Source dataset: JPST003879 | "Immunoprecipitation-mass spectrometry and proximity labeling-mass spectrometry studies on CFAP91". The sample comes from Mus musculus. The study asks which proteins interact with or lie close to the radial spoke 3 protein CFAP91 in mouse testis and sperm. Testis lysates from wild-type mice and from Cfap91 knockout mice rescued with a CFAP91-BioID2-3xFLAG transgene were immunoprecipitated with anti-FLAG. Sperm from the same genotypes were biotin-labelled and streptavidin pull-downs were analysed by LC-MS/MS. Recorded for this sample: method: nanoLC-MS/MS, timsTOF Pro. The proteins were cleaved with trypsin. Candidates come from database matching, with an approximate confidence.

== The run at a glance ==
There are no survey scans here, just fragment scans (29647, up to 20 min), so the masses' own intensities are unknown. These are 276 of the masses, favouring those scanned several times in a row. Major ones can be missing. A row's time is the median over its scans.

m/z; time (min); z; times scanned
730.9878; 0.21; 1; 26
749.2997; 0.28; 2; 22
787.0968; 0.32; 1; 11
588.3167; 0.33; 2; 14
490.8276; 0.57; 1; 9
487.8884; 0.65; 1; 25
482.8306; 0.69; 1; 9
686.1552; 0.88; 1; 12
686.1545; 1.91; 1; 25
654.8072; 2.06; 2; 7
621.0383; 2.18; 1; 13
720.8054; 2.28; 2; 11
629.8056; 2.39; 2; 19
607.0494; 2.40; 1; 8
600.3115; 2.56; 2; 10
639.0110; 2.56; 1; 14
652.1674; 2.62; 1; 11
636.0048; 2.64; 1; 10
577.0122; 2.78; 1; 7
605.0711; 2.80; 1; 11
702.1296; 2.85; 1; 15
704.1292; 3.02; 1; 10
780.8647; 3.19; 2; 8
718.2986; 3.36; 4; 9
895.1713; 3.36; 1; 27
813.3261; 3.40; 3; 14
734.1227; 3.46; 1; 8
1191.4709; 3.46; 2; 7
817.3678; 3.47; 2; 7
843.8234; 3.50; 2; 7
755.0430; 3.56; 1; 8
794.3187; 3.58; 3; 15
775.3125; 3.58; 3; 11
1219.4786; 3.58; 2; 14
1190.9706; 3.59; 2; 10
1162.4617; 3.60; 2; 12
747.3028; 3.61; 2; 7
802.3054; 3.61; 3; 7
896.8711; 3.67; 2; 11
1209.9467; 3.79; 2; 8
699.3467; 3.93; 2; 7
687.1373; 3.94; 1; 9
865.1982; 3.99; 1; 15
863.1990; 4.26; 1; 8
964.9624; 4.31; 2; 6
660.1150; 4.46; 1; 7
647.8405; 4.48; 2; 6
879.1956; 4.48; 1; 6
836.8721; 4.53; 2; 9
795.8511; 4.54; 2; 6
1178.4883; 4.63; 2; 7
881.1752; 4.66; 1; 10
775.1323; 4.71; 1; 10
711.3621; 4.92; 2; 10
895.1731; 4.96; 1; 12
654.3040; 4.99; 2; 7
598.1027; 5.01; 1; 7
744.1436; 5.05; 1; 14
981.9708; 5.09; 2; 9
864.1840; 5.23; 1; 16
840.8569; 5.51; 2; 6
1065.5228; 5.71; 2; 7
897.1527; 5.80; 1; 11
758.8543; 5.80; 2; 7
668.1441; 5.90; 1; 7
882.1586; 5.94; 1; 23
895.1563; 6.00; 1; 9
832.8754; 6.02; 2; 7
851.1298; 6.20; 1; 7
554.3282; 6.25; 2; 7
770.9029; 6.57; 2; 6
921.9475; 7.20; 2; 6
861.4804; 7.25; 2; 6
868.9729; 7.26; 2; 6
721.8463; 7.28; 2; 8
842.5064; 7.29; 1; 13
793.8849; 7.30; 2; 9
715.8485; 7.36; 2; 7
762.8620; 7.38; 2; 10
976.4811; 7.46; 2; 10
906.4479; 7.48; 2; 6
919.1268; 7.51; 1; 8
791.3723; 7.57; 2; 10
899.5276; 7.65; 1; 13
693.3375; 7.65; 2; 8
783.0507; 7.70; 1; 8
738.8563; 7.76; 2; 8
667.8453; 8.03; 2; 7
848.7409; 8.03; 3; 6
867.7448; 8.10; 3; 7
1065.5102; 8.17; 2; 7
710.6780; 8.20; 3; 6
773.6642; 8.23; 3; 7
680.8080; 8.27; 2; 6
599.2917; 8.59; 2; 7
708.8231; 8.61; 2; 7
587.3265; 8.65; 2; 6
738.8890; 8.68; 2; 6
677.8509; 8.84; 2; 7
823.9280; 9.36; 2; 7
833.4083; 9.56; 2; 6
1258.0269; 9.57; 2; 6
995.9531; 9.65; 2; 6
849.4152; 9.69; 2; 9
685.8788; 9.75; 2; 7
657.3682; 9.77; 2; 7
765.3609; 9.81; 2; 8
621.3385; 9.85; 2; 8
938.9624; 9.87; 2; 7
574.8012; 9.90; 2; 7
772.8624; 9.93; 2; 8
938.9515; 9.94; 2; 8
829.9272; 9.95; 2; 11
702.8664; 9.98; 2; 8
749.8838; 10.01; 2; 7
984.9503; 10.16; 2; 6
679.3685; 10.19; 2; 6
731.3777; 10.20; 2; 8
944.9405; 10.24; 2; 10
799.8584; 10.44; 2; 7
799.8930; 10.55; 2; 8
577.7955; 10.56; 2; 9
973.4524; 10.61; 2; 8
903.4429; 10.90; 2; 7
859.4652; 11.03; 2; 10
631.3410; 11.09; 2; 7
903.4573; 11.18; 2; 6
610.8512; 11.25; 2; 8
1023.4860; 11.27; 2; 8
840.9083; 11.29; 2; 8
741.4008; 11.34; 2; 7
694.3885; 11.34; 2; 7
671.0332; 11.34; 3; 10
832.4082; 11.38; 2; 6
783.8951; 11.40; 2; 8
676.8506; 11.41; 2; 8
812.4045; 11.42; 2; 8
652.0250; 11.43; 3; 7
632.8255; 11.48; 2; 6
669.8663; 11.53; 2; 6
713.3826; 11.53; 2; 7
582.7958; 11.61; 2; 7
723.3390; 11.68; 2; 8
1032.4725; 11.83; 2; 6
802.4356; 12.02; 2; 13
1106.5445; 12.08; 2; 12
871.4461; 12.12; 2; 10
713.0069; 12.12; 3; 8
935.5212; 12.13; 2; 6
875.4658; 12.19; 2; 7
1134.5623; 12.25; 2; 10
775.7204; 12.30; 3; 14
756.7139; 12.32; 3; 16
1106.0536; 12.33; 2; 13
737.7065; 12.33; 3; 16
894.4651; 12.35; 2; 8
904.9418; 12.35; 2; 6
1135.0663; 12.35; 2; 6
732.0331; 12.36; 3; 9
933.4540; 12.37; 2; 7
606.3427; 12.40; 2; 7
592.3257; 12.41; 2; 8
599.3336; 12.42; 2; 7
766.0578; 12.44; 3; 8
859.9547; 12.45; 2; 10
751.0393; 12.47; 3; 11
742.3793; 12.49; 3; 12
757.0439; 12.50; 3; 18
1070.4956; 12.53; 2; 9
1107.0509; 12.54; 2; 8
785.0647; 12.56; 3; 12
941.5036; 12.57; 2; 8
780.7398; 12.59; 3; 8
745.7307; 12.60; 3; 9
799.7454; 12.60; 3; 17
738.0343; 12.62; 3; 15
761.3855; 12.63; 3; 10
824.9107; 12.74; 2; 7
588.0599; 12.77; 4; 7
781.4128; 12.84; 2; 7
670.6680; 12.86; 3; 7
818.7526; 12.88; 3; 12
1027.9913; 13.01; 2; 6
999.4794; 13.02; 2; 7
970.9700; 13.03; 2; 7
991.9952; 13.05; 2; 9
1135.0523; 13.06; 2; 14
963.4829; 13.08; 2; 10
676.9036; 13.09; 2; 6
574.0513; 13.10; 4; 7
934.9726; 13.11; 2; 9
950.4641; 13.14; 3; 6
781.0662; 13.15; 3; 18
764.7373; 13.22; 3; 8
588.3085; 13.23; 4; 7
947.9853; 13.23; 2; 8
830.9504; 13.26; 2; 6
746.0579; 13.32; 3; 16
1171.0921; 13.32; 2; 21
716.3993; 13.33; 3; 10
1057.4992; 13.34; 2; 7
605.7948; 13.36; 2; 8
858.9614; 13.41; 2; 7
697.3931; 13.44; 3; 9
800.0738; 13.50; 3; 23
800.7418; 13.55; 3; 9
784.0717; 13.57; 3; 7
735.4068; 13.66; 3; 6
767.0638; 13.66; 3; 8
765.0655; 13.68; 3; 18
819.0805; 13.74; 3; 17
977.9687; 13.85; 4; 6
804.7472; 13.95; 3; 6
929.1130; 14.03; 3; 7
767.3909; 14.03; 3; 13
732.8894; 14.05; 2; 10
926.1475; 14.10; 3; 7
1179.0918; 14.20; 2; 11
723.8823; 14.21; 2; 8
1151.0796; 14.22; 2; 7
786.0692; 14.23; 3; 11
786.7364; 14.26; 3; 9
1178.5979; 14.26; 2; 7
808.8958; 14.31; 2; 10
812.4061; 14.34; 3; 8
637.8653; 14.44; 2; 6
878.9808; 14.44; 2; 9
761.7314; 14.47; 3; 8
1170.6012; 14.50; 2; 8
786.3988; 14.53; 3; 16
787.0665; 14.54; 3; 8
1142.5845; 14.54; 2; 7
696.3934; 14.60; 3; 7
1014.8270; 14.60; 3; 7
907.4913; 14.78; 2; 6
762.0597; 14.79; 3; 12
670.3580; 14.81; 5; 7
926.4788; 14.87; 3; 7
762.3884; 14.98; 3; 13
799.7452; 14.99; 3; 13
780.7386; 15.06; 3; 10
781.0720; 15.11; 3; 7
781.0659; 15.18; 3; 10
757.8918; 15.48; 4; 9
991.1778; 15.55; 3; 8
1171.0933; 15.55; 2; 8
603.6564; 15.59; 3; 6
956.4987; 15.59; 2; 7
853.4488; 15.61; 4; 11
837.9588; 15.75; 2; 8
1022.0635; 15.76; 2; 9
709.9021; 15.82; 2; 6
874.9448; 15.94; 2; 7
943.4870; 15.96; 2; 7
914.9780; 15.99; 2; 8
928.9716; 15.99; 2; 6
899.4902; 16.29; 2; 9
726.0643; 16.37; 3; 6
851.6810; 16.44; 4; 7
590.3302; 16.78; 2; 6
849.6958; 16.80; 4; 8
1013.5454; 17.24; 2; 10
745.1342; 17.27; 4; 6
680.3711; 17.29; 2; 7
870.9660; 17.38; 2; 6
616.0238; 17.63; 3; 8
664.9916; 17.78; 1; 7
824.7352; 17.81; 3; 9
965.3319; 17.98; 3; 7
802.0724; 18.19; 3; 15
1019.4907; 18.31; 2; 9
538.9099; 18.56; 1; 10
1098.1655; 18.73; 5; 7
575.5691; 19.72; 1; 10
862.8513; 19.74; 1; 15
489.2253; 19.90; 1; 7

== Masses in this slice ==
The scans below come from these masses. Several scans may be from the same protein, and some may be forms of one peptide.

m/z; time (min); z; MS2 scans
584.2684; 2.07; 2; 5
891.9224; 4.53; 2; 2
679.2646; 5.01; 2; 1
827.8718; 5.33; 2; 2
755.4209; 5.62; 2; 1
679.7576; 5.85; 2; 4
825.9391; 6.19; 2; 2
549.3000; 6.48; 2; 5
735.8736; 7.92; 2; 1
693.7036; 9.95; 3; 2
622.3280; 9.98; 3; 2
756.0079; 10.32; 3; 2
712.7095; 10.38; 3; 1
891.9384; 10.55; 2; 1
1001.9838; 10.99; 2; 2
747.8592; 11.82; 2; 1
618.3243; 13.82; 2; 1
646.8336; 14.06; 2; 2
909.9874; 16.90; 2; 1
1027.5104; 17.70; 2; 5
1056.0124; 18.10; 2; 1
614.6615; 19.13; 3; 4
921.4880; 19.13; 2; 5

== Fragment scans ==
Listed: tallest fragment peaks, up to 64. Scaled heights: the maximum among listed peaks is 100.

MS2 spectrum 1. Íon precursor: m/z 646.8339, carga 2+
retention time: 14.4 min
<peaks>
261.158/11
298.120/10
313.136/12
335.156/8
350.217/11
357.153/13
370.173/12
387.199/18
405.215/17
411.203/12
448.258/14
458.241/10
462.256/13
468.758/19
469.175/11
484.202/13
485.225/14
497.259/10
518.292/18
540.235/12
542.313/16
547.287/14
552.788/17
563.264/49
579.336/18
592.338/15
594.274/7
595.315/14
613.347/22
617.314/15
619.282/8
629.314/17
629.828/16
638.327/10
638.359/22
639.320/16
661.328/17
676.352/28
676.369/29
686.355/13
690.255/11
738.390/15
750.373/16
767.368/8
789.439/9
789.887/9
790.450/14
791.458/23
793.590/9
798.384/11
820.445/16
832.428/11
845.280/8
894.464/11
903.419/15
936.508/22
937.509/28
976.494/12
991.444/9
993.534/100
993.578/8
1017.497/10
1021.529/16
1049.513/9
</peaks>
Call: (cam)-NQGFILDGFPK (confidence 0.75) / anything else (confidence 0.25)
Annotated peaks:
448.258 y4
676.369 y6
789.439 y7
936.508 y8
468.758 y8++
993.534 y9
357.153 b3
617.314 b5
1049.513 b9
552.788 y10-NH3++
638.327 prec-NH3++

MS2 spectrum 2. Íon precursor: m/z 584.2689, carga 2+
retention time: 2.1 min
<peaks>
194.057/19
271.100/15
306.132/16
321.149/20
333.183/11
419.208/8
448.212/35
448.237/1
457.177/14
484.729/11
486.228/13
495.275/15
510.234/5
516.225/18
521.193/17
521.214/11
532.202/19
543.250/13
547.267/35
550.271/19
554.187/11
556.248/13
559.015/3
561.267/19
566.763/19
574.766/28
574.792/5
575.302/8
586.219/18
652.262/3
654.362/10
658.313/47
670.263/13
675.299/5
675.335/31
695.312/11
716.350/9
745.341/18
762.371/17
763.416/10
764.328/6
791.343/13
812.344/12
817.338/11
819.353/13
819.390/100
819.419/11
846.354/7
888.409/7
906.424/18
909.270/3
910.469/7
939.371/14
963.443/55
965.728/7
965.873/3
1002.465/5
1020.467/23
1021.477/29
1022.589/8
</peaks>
Call: FGGSGSQVDSAR (confidence 0.99)
Annotated peaks:
333.183 y3
448.212 y4
675.335 y6
762.371 y7
819.390 y8
906.424 y9
963.443 y10
1020.467 y11
658.313 y6-NH3
745.341 y7-NH3
888.409 y9-H2O
1002.465 y11-H2O
817.338 b9-H2O
1021.477 y11 M+1

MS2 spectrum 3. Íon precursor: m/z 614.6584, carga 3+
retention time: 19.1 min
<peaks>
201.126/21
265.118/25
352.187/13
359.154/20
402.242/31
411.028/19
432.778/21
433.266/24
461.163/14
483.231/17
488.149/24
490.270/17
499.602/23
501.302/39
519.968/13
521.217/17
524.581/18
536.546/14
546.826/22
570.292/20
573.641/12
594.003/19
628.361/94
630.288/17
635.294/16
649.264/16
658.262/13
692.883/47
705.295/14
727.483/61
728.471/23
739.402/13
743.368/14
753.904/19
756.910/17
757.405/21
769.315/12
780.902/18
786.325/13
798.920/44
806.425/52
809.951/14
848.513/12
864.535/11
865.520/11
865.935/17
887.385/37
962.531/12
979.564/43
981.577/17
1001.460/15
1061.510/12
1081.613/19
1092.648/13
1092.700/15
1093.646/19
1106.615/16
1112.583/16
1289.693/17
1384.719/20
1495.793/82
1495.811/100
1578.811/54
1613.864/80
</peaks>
Call: DLTQEYLDHLLVNLR (confidence 0.99)
Annotated peaks:
402.242 y3
727.483 y6
864.535 y7
432.778 y7++
979.564 y8
1092.648 y9
546.826 y9++
628.361 y10++
692.883 y11++
756.910 y12++
1613.864 y13
962.531 y8-NH3
1495.793 y12-NH3
798.920 y13-NH3++
201.126 a2
359.154 int TQE
757.405 y12++ M+1

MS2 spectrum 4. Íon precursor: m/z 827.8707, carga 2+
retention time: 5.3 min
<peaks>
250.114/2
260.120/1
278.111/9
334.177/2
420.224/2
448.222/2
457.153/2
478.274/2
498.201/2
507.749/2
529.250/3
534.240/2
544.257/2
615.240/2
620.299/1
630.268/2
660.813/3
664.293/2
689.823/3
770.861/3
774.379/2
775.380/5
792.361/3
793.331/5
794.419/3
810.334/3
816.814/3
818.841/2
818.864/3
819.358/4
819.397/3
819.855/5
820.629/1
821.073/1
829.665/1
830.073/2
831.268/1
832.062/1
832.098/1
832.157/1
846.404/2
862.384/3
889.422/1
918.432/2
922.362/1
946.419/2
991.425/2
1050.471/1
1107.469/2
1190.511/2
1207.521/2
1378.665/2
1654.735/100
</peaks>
Call: NYGLTDEEKAEEEK (confidence 0.99)
Annotated peaks:
534.240 y4
1207.521 y10
660.813 y11++
770.861 y13++
278.111 b2
448.222 b4
664.293 b6
793.331 b7
922.362 b8
1050.471 b9
1190.511 y10-NH3
250.114 a2
420.224 a4
818.864 prec-H2O++
819.358 prec-NH3++
1654.735 prec
819.855 prec-NH3++ M+1

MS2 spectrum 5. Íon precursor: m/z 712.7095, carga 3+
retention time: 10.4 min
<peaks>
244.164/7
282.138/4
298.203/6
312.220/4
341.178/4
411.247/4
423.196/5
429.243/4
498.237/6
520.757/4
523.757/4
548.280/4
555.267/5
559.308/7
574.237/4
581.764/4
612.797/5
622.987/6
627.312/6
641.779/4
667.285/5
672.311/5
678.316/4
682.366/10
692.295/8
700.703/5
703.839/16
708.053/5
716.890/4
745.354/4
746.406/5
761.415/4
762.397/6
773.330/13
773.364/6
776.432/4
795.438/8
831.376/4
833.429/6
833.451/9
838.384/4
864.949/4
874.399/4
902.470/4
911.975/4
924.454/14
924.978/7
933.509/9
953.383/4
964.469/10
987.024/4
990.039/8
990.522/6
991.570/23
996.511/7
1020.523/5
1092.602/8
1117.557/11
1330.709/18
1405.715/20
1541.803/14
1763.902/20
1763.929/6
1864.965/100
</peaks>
Call: (cam)-TITGFQTHTTPVLLAHGER (confidence 0.35) / anything else (confidence 0.65)
Annotated peaks:
498.237 y4
682.366 y6
795.438 y7
991.570 y9
1092.602 y10
1330.709 y12
1763.929 y16
1864.965 y17
1541.803 y14-H2O
612.797 b11-H2O++
244.164 a2

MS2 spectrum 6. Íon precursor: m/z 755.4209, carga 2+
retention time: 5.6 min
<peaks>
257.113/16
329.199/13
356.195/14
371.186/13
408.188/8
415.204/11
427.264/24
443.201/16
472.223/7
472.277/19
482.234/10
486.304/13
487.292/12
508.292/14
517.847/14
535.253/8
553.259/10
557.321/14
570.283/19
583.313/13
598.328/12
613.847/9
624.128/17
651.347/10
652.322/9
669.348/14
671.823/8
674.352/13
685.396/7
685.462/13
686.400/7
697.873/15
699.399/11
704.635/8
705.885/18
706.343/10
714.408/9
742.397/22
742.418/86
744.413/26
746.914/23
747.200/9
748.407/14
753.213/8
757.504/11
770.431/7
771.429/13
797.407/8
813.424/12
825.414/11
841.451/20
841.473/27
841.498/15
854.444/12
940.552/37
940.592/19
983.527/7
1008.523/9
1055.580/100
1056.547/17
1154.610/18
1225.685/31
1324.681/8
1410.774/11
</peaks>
Call: VGQAVDVVGQAGK(cam)PK (confidence 0.65) / VGQAVDVVGQAGKPK(cam) (confidence 0.05) / anything else (confidence 0.30)
The fragments leave the site open.
Annotated peaks, taking the likeliest candidate:
486.304 y4
685.396 y6
742.418 y7
841.498 y8
940.552 y9
1055.580 y10
1225.685 y12
1410.774 y14
705.885 y14++
356.195 b4
570.283 b6
669.348 b7
553.259 b6-NH3
651.347 b7-H2O
652.322 b7-NH3
746.914 prec-NH3++

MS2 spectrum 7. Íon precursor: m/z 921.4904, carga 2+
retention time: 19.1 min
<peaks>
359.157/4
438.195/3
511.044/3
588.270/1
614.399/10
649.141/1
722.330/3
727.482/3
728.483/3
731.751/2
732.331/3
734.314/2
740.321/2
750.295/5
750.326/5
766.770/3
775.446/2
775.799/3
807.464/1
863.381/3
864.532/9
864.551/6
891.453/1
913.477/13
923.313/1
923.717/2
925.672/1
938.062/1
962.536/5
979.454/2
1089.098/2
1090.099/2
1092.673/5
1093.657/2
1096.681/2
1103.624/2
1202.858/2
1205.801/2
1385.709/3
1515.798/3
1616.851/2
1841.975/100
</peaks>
Same neutral mass as scan 3, at another charge and at about the same time. Recurring here: scan 3's y6, y7 and y9.
Call: DLTQEYLDHLLVNLR (confidence 0.90)
Annotated peaks:
614.399 y5
727.482 y6
864.532 y7
1092.673 y9
750.326 b6
962.536 y8-NH3
732.331 b6-H2O
722.330 a6
1841.975 prec

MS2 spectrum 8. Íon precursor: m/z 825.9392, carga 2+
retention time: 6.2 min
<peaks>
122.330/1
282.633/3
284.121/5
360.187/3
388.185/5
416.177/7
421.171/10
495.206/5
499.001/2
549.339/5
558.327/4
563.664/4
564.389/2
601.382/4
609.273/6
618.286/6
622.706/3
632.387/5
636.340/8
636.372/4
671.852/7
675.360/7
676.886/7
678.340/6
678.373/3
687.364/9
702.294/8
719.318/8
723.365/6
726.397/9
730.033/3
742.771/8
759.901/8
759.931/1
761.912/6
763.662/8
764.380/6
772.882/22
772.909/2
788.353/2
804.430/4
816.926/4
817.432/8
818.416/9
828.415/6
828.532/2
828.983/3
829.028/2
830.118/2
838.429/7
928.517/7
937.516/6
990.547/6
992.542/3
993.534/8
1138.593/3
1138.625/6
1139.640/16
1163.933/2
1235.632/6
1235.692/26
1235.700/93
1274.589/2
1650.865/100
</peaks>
Call: EATNPPIIQEE(cam)KPK (confidence 0.20) / EATNPPIIQEEK(cam)PK (confidence 0.10) / anything else (confidence 0.70)
The fragments leave the site open.
Annotated peaks, taking the likeliest candidate:
558.327 y4
687.364 y5
928.517 y7
1138.625 y9
1235.700 y10
416.177 b4
723.365 b7
284.121 b3-H2O
388.185 a4
816.926 prec-H2O++
817.432 prec-NH3++
1650.865 prec
549.339 int PPIIQ

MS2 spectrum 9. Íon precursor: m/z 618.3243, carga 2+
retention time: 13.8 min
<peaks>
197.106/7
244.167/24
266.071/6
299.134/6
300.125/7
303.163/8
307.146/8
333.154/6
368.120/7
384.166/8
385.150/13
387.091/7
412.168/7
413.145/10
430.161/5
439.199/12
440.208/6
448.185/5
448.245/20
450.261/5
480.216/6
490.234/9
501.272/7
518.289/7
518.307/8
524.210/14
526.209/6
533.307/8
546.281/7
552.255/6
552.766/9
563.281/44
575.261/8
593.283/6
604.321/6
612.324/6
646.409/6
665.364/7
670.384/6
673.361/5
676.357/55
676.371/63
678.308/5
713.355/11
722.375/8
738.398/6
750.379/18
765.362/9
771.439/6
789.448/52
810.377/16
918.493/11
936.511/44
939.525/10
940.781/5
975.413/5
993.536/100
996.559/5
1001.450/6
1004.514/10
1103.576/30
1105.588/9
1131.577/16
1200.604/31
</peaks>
Call: NQGFILDGFPK (confidence 0.99)
Annotated peaks:
244.167 y2
563.281 y5
676.371 y6
789.448 y7
936.511 y8
993.536 y9
300.125 b3
673.361 b6
771.439 y7-H2O
918.493 y8-H2O
1103.576 y10-H2O
333.154 int QGF

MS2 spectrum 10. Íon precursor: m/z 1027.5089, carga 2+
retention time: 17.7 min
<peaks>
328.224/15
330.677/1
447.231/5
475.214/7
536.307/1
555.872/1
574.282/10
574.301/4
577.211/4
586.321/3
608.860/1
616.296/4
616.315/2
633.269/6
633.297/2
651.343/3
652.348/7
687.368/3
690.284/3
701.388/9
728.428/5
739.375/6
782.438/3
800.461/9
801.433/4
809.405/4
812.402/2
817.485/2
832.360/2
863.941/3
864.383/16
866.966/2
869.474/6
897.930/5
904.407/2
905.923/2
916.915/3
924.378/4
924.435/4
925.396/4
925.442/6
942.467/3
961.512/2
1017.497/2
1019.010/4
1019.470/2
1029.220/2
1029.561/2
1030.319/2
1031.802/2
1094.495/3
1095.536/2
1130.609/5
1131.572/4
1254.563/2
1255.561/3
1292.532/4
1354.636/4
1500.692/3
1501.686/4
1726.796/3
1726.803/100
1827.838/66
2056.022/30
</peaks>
Call: LITPEFVC(cam)GLDASDEFLK (confidence 0.99)
Annotated peaks:
536.307 y4
651.343 y5
809.405 y7
924.435 y8
1254.563 y11
1500.692 y13
1726.796 y15
1827.838 y16
328.224 b3
701.388 b6
800.461 b7
1017.497 b9
1130.609 b10
905.923 y16-NH3++
782.438 b7-H2O
942.467 b8-H2O
1019.010 prec-NH3++
633.269 int PEFVC(cam)
1255.561 y11 M+1
1501.686 y13 M+1

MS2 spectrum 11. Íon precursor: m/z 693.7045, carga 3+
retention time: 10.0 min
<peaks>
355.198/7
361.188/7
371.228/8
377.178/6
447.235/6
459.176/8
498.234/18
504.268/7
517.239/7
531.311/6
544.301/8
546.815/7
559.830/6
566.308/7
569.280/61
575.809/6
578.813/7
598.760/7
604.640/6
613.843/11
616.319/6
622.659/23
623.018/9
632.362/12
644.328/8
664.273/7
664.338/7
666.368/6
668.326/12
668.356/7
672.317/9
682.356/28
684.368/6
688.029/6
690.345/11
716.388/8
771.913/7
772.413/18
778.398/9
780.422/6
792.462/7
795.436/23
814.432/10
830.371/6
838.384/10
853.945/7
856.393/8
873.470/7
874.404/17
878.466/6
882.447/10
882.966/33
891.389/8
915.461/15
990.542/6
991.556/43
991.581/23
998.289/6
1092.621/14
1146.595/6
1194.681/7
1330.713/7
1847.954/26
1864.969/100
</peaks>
Call: TITGFQTHTTPVLLAHGER (confidence 0.99)
Annotated peaks:
361.188 y3
498.234 y4
569.280 y5
682.356 y6
795.436 y7
991.581 y9
1092.621 y10
546.815 y10++
1330.713 y12
716.388 y13++
780.422 y14++
853.945 y15++
882.447 y16++
1864.969 y17
771.913 y14-NH3++
873.470 y16-H2O++
1847.954 y17-NH3
355.198 b4-H2O
688.029 prec-NH3+++

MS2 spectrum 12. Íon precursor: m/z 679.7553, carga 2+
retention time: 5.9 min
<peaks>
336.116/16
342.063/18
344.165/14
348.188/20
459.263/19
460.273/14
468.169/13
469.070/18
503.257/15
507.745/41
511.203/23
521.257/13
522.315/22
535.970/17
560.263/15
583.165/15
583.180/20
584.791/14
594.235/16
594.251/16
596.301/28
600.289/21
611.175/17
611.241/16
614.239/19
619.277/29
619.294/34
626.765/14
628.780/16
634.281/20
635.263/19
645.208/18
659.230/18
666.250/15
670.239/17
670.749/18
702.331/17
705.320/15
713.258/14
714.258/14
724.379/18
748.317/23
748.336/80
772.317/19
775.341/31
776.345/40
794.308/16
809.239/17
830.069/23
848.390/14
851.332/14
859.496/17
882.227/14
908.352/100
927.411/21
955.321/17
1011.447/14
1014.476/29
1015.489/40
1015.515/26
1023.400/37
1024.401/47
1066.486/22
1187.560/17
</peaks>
Call: N(deam)GYDC(cam)EC(cam)LGGGR (confidence 0.65) / anything else (confidence 0.35)
Annotated peaks:
459.263 y5
619.294 y6
748.336 y7
908.352 y8
1023.400 y9
336.116 b3
611.175 b5
882.227 b7-H2O
583.180 a5
670.749 prec-H2O++
1024.401 y9 M+1

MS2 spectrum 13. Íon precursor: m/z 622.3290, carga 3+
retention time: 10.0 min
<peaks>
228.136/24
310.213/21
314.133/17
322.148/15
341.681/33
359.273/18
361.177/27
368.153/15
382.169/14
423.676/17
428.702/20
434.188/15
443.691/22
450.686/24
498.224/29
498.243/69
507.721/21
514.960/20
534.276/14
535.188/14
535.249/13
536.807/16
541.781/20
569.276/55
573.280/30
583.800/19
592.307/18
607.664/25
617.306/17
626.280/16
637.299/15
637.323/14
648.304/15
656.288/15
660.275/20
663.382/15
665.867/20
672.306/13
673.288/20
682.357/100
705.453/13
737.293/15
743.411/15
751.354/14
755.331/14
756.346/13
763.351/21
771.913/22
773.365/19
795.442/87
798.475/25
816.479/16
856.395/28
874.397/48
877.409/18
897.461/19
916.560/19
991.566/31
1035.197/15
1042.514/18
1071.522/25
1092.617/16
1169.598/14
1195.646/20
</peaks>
Against scan 11, this peptide measures about 214.13 Da lighter. Shared peaks include that scan's y4, y5, y6, y7, y9 and y10.
Call: TGFQTHTTPVLLAHGER (confidence 0.99)
Annotated peaks:
361.177 y3
498.243 y4
569.276 y5
682.357 y6
341.681 y6++
795.442 y7
991.566 y9
1092.617 y10
665.867 y12++
535.249 b5
672.306 b6
773.365 b7
874.397 b8
592.307 b11++
771.913 y14-NH3++
856.395 b8-H2O
428.702 b8-H2O++
583.800 b11-NH3++
310.213 int PVL

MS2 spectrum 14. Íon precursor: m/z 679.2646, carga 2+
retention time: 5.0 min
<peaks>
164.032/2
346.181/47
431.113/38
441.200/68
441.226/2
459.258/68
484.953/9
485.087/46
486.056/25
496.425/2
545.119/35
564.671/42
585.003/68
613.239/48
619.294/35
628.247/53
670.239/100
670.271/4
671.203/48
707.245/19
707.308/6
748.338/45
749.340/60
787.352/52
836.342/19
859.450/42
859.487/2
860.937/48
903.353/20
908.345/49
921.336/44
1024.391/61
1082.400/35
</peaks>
Call: NGYDC(cam)EC(cam)LGGGR (confidence 0.90)
Annotated peaks:
346.181 y4
619.294 y6
748.338 y7
613.239 y11-H2O++
670.271 prec-H2O++

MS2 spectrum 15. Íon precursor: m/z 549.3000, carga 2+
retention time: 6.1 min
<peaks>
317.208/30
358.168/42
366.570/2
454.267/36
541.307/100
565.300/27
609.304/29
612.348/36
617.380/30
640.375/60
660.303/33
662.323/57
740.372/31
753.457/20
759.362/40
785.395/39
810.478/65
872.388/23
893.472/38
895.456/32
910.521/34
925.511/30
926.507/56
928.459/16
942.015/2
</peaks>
Call: TADGIVSH(cam)LK (confidence 0.70) / anything else (confidence 0.30)
Annotated peaks:
541.307 y4
640.375 y5
753.457 y6
810.478 y7
925.511 y8

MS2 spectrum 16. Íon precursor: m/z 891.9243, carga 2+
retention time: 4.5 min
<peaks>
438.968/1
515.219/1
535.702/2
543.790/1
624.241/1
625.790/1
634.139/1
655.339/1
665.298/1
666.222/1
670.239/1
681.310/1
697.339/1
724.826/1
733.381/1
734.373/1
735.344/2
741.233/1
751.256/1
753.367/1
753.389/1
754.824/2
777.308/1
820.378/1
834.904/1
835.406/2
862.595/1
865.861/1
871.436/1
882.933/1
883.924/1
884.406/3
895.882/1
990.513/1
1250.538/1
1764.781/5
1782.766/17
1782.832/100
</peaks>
Call: NYGLTDEEKAEEEKK (confidence 0.90)
Annotated peaks:
733.381 y6
990.513 y8
753.367 y13++
834.904 y14++
1250.538 b11
625.790 b11++
754.824 b13++
882.933 prec-H2O++
1782.832 prec
835.406 y14++ M+1

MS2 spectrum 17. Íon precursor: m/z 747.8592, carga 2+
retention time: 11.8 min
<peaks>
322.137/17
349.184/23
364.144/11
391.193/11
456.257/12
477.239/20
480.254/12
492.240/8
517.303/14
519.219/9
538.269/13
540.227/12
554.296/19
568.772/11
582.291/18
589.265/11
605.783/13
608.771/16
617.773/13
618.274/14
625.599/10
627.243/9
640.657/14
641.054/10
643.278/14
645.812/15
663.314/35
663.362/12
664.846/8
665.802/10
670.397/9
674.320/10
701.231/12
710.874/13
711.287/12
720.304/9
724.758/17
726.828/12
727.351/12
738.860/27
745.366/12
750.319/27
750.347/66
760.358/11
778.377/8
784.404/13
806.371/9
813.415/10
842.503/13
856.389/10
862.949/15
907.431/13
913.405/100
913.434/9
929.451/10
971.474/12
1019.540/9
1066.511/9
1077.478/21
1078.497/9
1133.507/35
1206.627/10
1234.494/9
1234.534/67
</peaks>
Call: FLTGYYSWQSSR (confidence 0.99)
Annotated peaks:
349.184 y3
477.239 y4
663.314 y5
750.347 y6
913.405 y7
1133.507 y9
1234.534 y10
617.773 y10++
674.320 y11++
582.291 b5
745.366 b6
608.771 y10-H2O++
665.802 y11-NH3++
727.351 b6-H2O
554.296 a5
738.860 prec-H2O++
322.137 int TGY
618.274 y10++ M+1

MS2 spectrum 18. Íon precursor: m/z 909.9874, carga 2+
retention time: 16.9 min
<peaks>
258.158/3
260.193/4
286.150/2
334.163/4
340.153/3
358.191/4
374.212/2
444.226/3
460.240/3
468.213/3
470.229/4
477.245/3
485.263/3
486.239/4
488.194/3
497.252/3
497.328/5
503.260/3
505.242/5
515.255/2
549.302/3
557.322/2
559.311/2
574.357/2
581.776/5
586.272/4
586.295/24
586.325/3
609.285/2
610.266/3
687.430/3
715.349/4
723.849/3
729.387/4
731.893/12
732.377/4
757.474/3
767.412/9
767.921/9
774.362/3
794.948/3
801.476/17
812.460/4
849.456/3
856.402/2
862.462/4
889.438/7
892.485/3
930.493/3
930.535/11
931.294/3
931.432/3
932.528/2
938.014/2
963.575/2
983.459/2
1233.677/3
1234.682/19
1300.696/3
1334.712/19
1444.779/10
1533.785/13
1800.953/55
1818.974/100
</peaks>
Call: WVAQTGFVENINSILK (confidence 0.99)
Annotated peaks:
260.193 y2
574.357 y5
687.430 y6
801.476 y7
930.535 y8
1233.677 y11
1334.712 y12
731.893 y13++
1533.785 y14
767.412 y14++
286.150 b2
586.295 b5
889.438 b8
557.322 y5-NH3
1444.779 y13-H2O
468.213 b4-NH3
258.158 a2
767.921 y14++ M+1

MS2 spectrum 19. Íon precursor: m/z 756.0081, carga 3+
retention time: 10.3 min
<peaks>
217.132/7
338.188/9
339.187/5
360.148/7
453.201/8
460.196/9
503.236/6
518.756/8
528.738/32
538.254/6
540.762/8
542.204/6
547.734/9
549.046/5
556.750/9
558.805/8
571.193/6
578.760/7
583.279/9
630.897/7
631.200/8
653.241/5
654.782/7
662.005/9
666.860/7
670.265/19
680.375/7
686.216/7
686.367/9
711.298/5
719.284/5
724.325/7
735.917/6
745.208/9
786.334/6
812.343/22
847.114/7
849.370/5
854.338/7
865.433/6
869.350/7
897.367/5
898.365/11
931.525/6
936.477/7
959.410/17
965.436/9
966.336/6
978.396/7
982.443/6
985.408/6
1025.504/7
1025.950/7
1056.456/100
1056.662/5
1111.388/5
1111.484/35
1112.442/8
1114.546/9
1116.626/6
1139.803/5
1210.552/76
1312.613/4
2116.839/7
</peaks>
Call: SKPLDPDDNEVPFTEEDYR (confidence 0.99)
Annotated peaks:
338.188 y2
453.201 y3
711.298 y5
812.343 y6
959.410 y7
1056.456 y8
528.738 y8++
1025.950 y17++
982.443 b9
1111.484 b10
1210.552 b11
965.436 b9-NH3
547.734 b10-NH3++
538.254 int PLDPD
670.265 int PDDNEV
719.284 int PFTEED

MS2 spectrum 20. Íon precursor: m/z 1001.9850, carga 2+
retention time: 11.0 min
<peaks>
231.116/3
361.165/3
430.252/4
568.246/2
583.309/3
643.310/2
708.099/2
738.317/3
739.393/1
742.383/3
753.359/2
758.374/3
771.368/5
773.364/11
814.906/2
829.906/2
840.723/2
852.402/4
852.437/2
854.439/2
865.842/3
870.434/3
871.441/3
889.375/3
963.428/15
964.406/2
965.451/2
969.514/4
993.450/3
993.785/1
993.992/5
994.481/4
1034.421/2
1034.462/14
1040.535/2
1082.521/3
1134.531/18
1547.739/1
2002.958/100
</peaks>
Call: VMNLPESVVAGTHYSQDR (confidence 0.90)
Annotated peaks:
963.428 y8
1034.462 y9
773.364 y14++
829.906 y15++
231.116 b2
771.368 b7
870.434 b8
969.514 b9
1040.535 b10
889.375 y7-NH3
753.359 b7-H2O
852.437 b8-H2O
2002.958 prec
583.309 int PESVVA
871.441 b8 M+1

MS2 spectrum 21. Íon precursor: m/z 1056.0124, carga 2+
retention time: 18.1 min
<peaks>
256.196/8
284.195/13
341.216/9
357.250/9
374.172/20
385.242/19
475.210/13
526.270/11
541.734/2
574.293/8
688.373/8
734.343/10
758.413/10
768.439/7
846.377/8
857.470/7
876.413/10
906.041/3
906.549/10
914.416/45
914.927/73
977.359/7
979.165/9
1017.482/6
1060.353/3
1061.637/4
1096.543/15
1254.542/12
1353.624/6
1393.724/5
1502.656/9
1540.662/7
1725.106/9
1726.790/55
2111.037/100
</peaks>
Call: (cam)-LITPEFVC(cam)GLDASDEFLK (confidence 0.35) / anything else (confidence 0.65)
Annotated peaks:
1254.542 y11
1353.624 y12
1726.790 y15
914.416 y16++
284.195 b2
385.242 b3
857.470 b7
256.196 a2
357.250 a3

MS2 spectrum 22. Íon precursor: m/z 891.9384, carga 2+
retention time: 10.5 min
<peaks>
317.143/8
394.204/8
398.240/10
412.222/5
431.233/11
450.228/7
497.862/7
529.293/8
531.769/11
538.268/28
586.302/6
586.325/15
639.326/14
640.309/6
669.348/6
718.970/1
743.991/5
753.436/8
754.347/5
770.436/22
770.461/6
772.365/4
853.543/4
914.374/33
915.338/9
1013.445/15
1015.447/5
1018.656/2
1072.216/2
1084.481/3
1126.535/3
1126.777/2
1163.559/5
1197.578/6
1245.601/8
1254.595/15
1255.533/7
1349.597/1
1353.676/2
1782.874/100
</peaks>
Call: (cam)-TTGLVGLAVC(cam)DTPHER (confidence 0.70) / anything else (confidence 0.30)
Annotated peaks:
538.268 y4
639.326 y5
754.347 y6
914.374 y7
1013.445 y8
1084.481 y9
1197.578 y10
1254.595 y11
1353.676 y12
317.143 b3
529.293 b5
586.325 b6
770.436 b8
1245.601 b12
412.222 b4-H2O
1126.535 b11-H2O
1782.874 prec

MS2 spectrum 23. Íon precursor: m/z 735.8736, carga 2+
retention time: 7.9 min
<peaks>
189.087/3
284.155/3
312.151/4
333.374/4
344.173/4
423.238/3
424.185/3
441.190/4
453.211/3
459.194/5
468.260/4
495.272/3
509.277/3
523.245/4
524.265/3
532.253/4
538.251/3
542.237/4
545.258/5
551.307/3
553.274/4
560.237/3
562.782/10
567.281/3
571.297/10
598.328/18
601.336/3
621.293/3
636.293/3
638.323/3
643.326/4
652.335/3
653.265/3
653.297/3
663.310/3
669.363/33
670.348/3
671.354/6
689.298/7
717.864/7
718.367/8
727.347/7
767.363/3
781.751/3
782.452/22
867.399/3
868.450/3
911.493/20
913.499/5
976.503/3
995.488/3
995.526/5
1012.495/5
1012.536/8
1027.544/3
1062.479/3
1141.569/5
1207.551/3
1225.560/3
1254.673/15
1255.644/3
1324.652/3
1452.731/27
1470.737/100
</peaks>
Call: ESLETEIAHSQVK (confidence 0.99)
Annotated peaks:
598.328 y5
669.363 y6
782.452 y7
911.493 y8
1012.536 y9
1141.569 y10
571.297 y10++
1254.673 y11
671.354 y12++
689.298 b6
1225.560 b11
1324.652 b12
652.335 y6-NH3
995.526 y9-NH3
562.782 y10-NH3++
312.151 b3-H2O
441.190 b4-H2O
542.237 b5-H2O
1207.551 b11-H2O
189.087 a2
1470.737 prec

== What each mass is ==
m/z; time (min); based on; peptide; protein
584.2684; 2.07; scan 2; FGGSGSQVDSAR; Psmd2
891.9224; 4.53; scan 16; NYGLTDEEKAEEEKK; Ak7
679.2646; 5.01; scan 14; NGYDC(cam)EC(cam)LGGGR; Phpt1
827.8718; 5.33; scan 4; NYGLTDEEKAEEEK; Ak7
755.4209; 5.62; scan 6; VGQAVDVVGQAGK(cam)PK (uncertain); Psmd2, if the peptide is right
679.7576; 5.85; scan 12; N(deam)GYDC(cam)EC(cam)LGGGR (uncertain); Phpt1, if the peptide is right
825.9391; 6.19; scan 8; EATNPPIIQEE(cam)KPK (only a guess); Pdia3, if the peptide is right
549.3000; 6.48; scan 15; TADGIVSH(cam)LK (uncertain); Pdia3, if the peptide is right
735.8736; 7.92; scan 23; ESLETEIAHSQVK; Ift74
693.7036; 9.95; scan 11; TITGFQTHTTPVLLAHGER; Psmd2
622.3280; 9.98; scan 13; TGFQTHTTPVLLAHGER; Psmd2
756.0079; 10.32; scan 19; SKPLDPDDNEVPFTEEDYR; Ak7
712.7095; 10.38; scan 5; (cam)-TITGFQTHTTPVLLAHGER (only a guess); Psmd2, if the peptide is right
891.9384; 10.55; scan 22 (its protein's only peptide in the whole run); (cam)-TTGLVGLAVC(cam)DTPHER (uncertain); Ndufa5, if the peptide is right (rests on one peptide)
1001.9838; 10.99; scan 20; VMNLPESVVAGTHYSQDR; Ak7
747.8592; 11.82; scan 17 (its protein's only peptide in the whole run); FLTGYYSWQSSR; Tbc1d21 (rests on one peptide)
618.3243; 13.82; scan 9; NQGFILDGFPK; Ak7
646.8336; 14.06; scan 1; (cam)-NQGFILDGFPK (uncertain); Ak7, if the peptide is right
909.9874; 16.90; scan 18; WVAQTGFVENINSILK; Ak7
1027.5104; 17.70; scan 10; LITPEFVC(cam)GLDASDEFLK; Ak7
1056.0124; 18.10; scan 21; (cam)-LITPEFVC(cam)GLDASDEFLK (only a guess); Ak7, if the peptide is right
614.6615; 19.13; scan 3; DLTQEYLDHLLVNLR; Ak7
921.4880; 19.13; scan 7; DLTQEYLDHLLVNLR; Ak7

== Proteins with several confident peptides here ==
- Scans 2, 11 and 13: 3 peptides of 26S proteasome non-ATPase regulatory subunit 2 (Psmd2, Q8VDM4). These scans cover residues 358-369 and 861-879 of its 908 residues. Scans 5 and 6 may belong here too.
- Scans 3, 4, 7, 9, 10, 16, 18, 19 and 20: 8 peptides of Adenylate kinase 7 (Ak7, Q9D2H2). These scans cover residues 52-70, 205-219, 233-248, 366-376, 406-423, 426-443 and 501-515 of its 614 residues. Scans 1 and 21 may belong here too.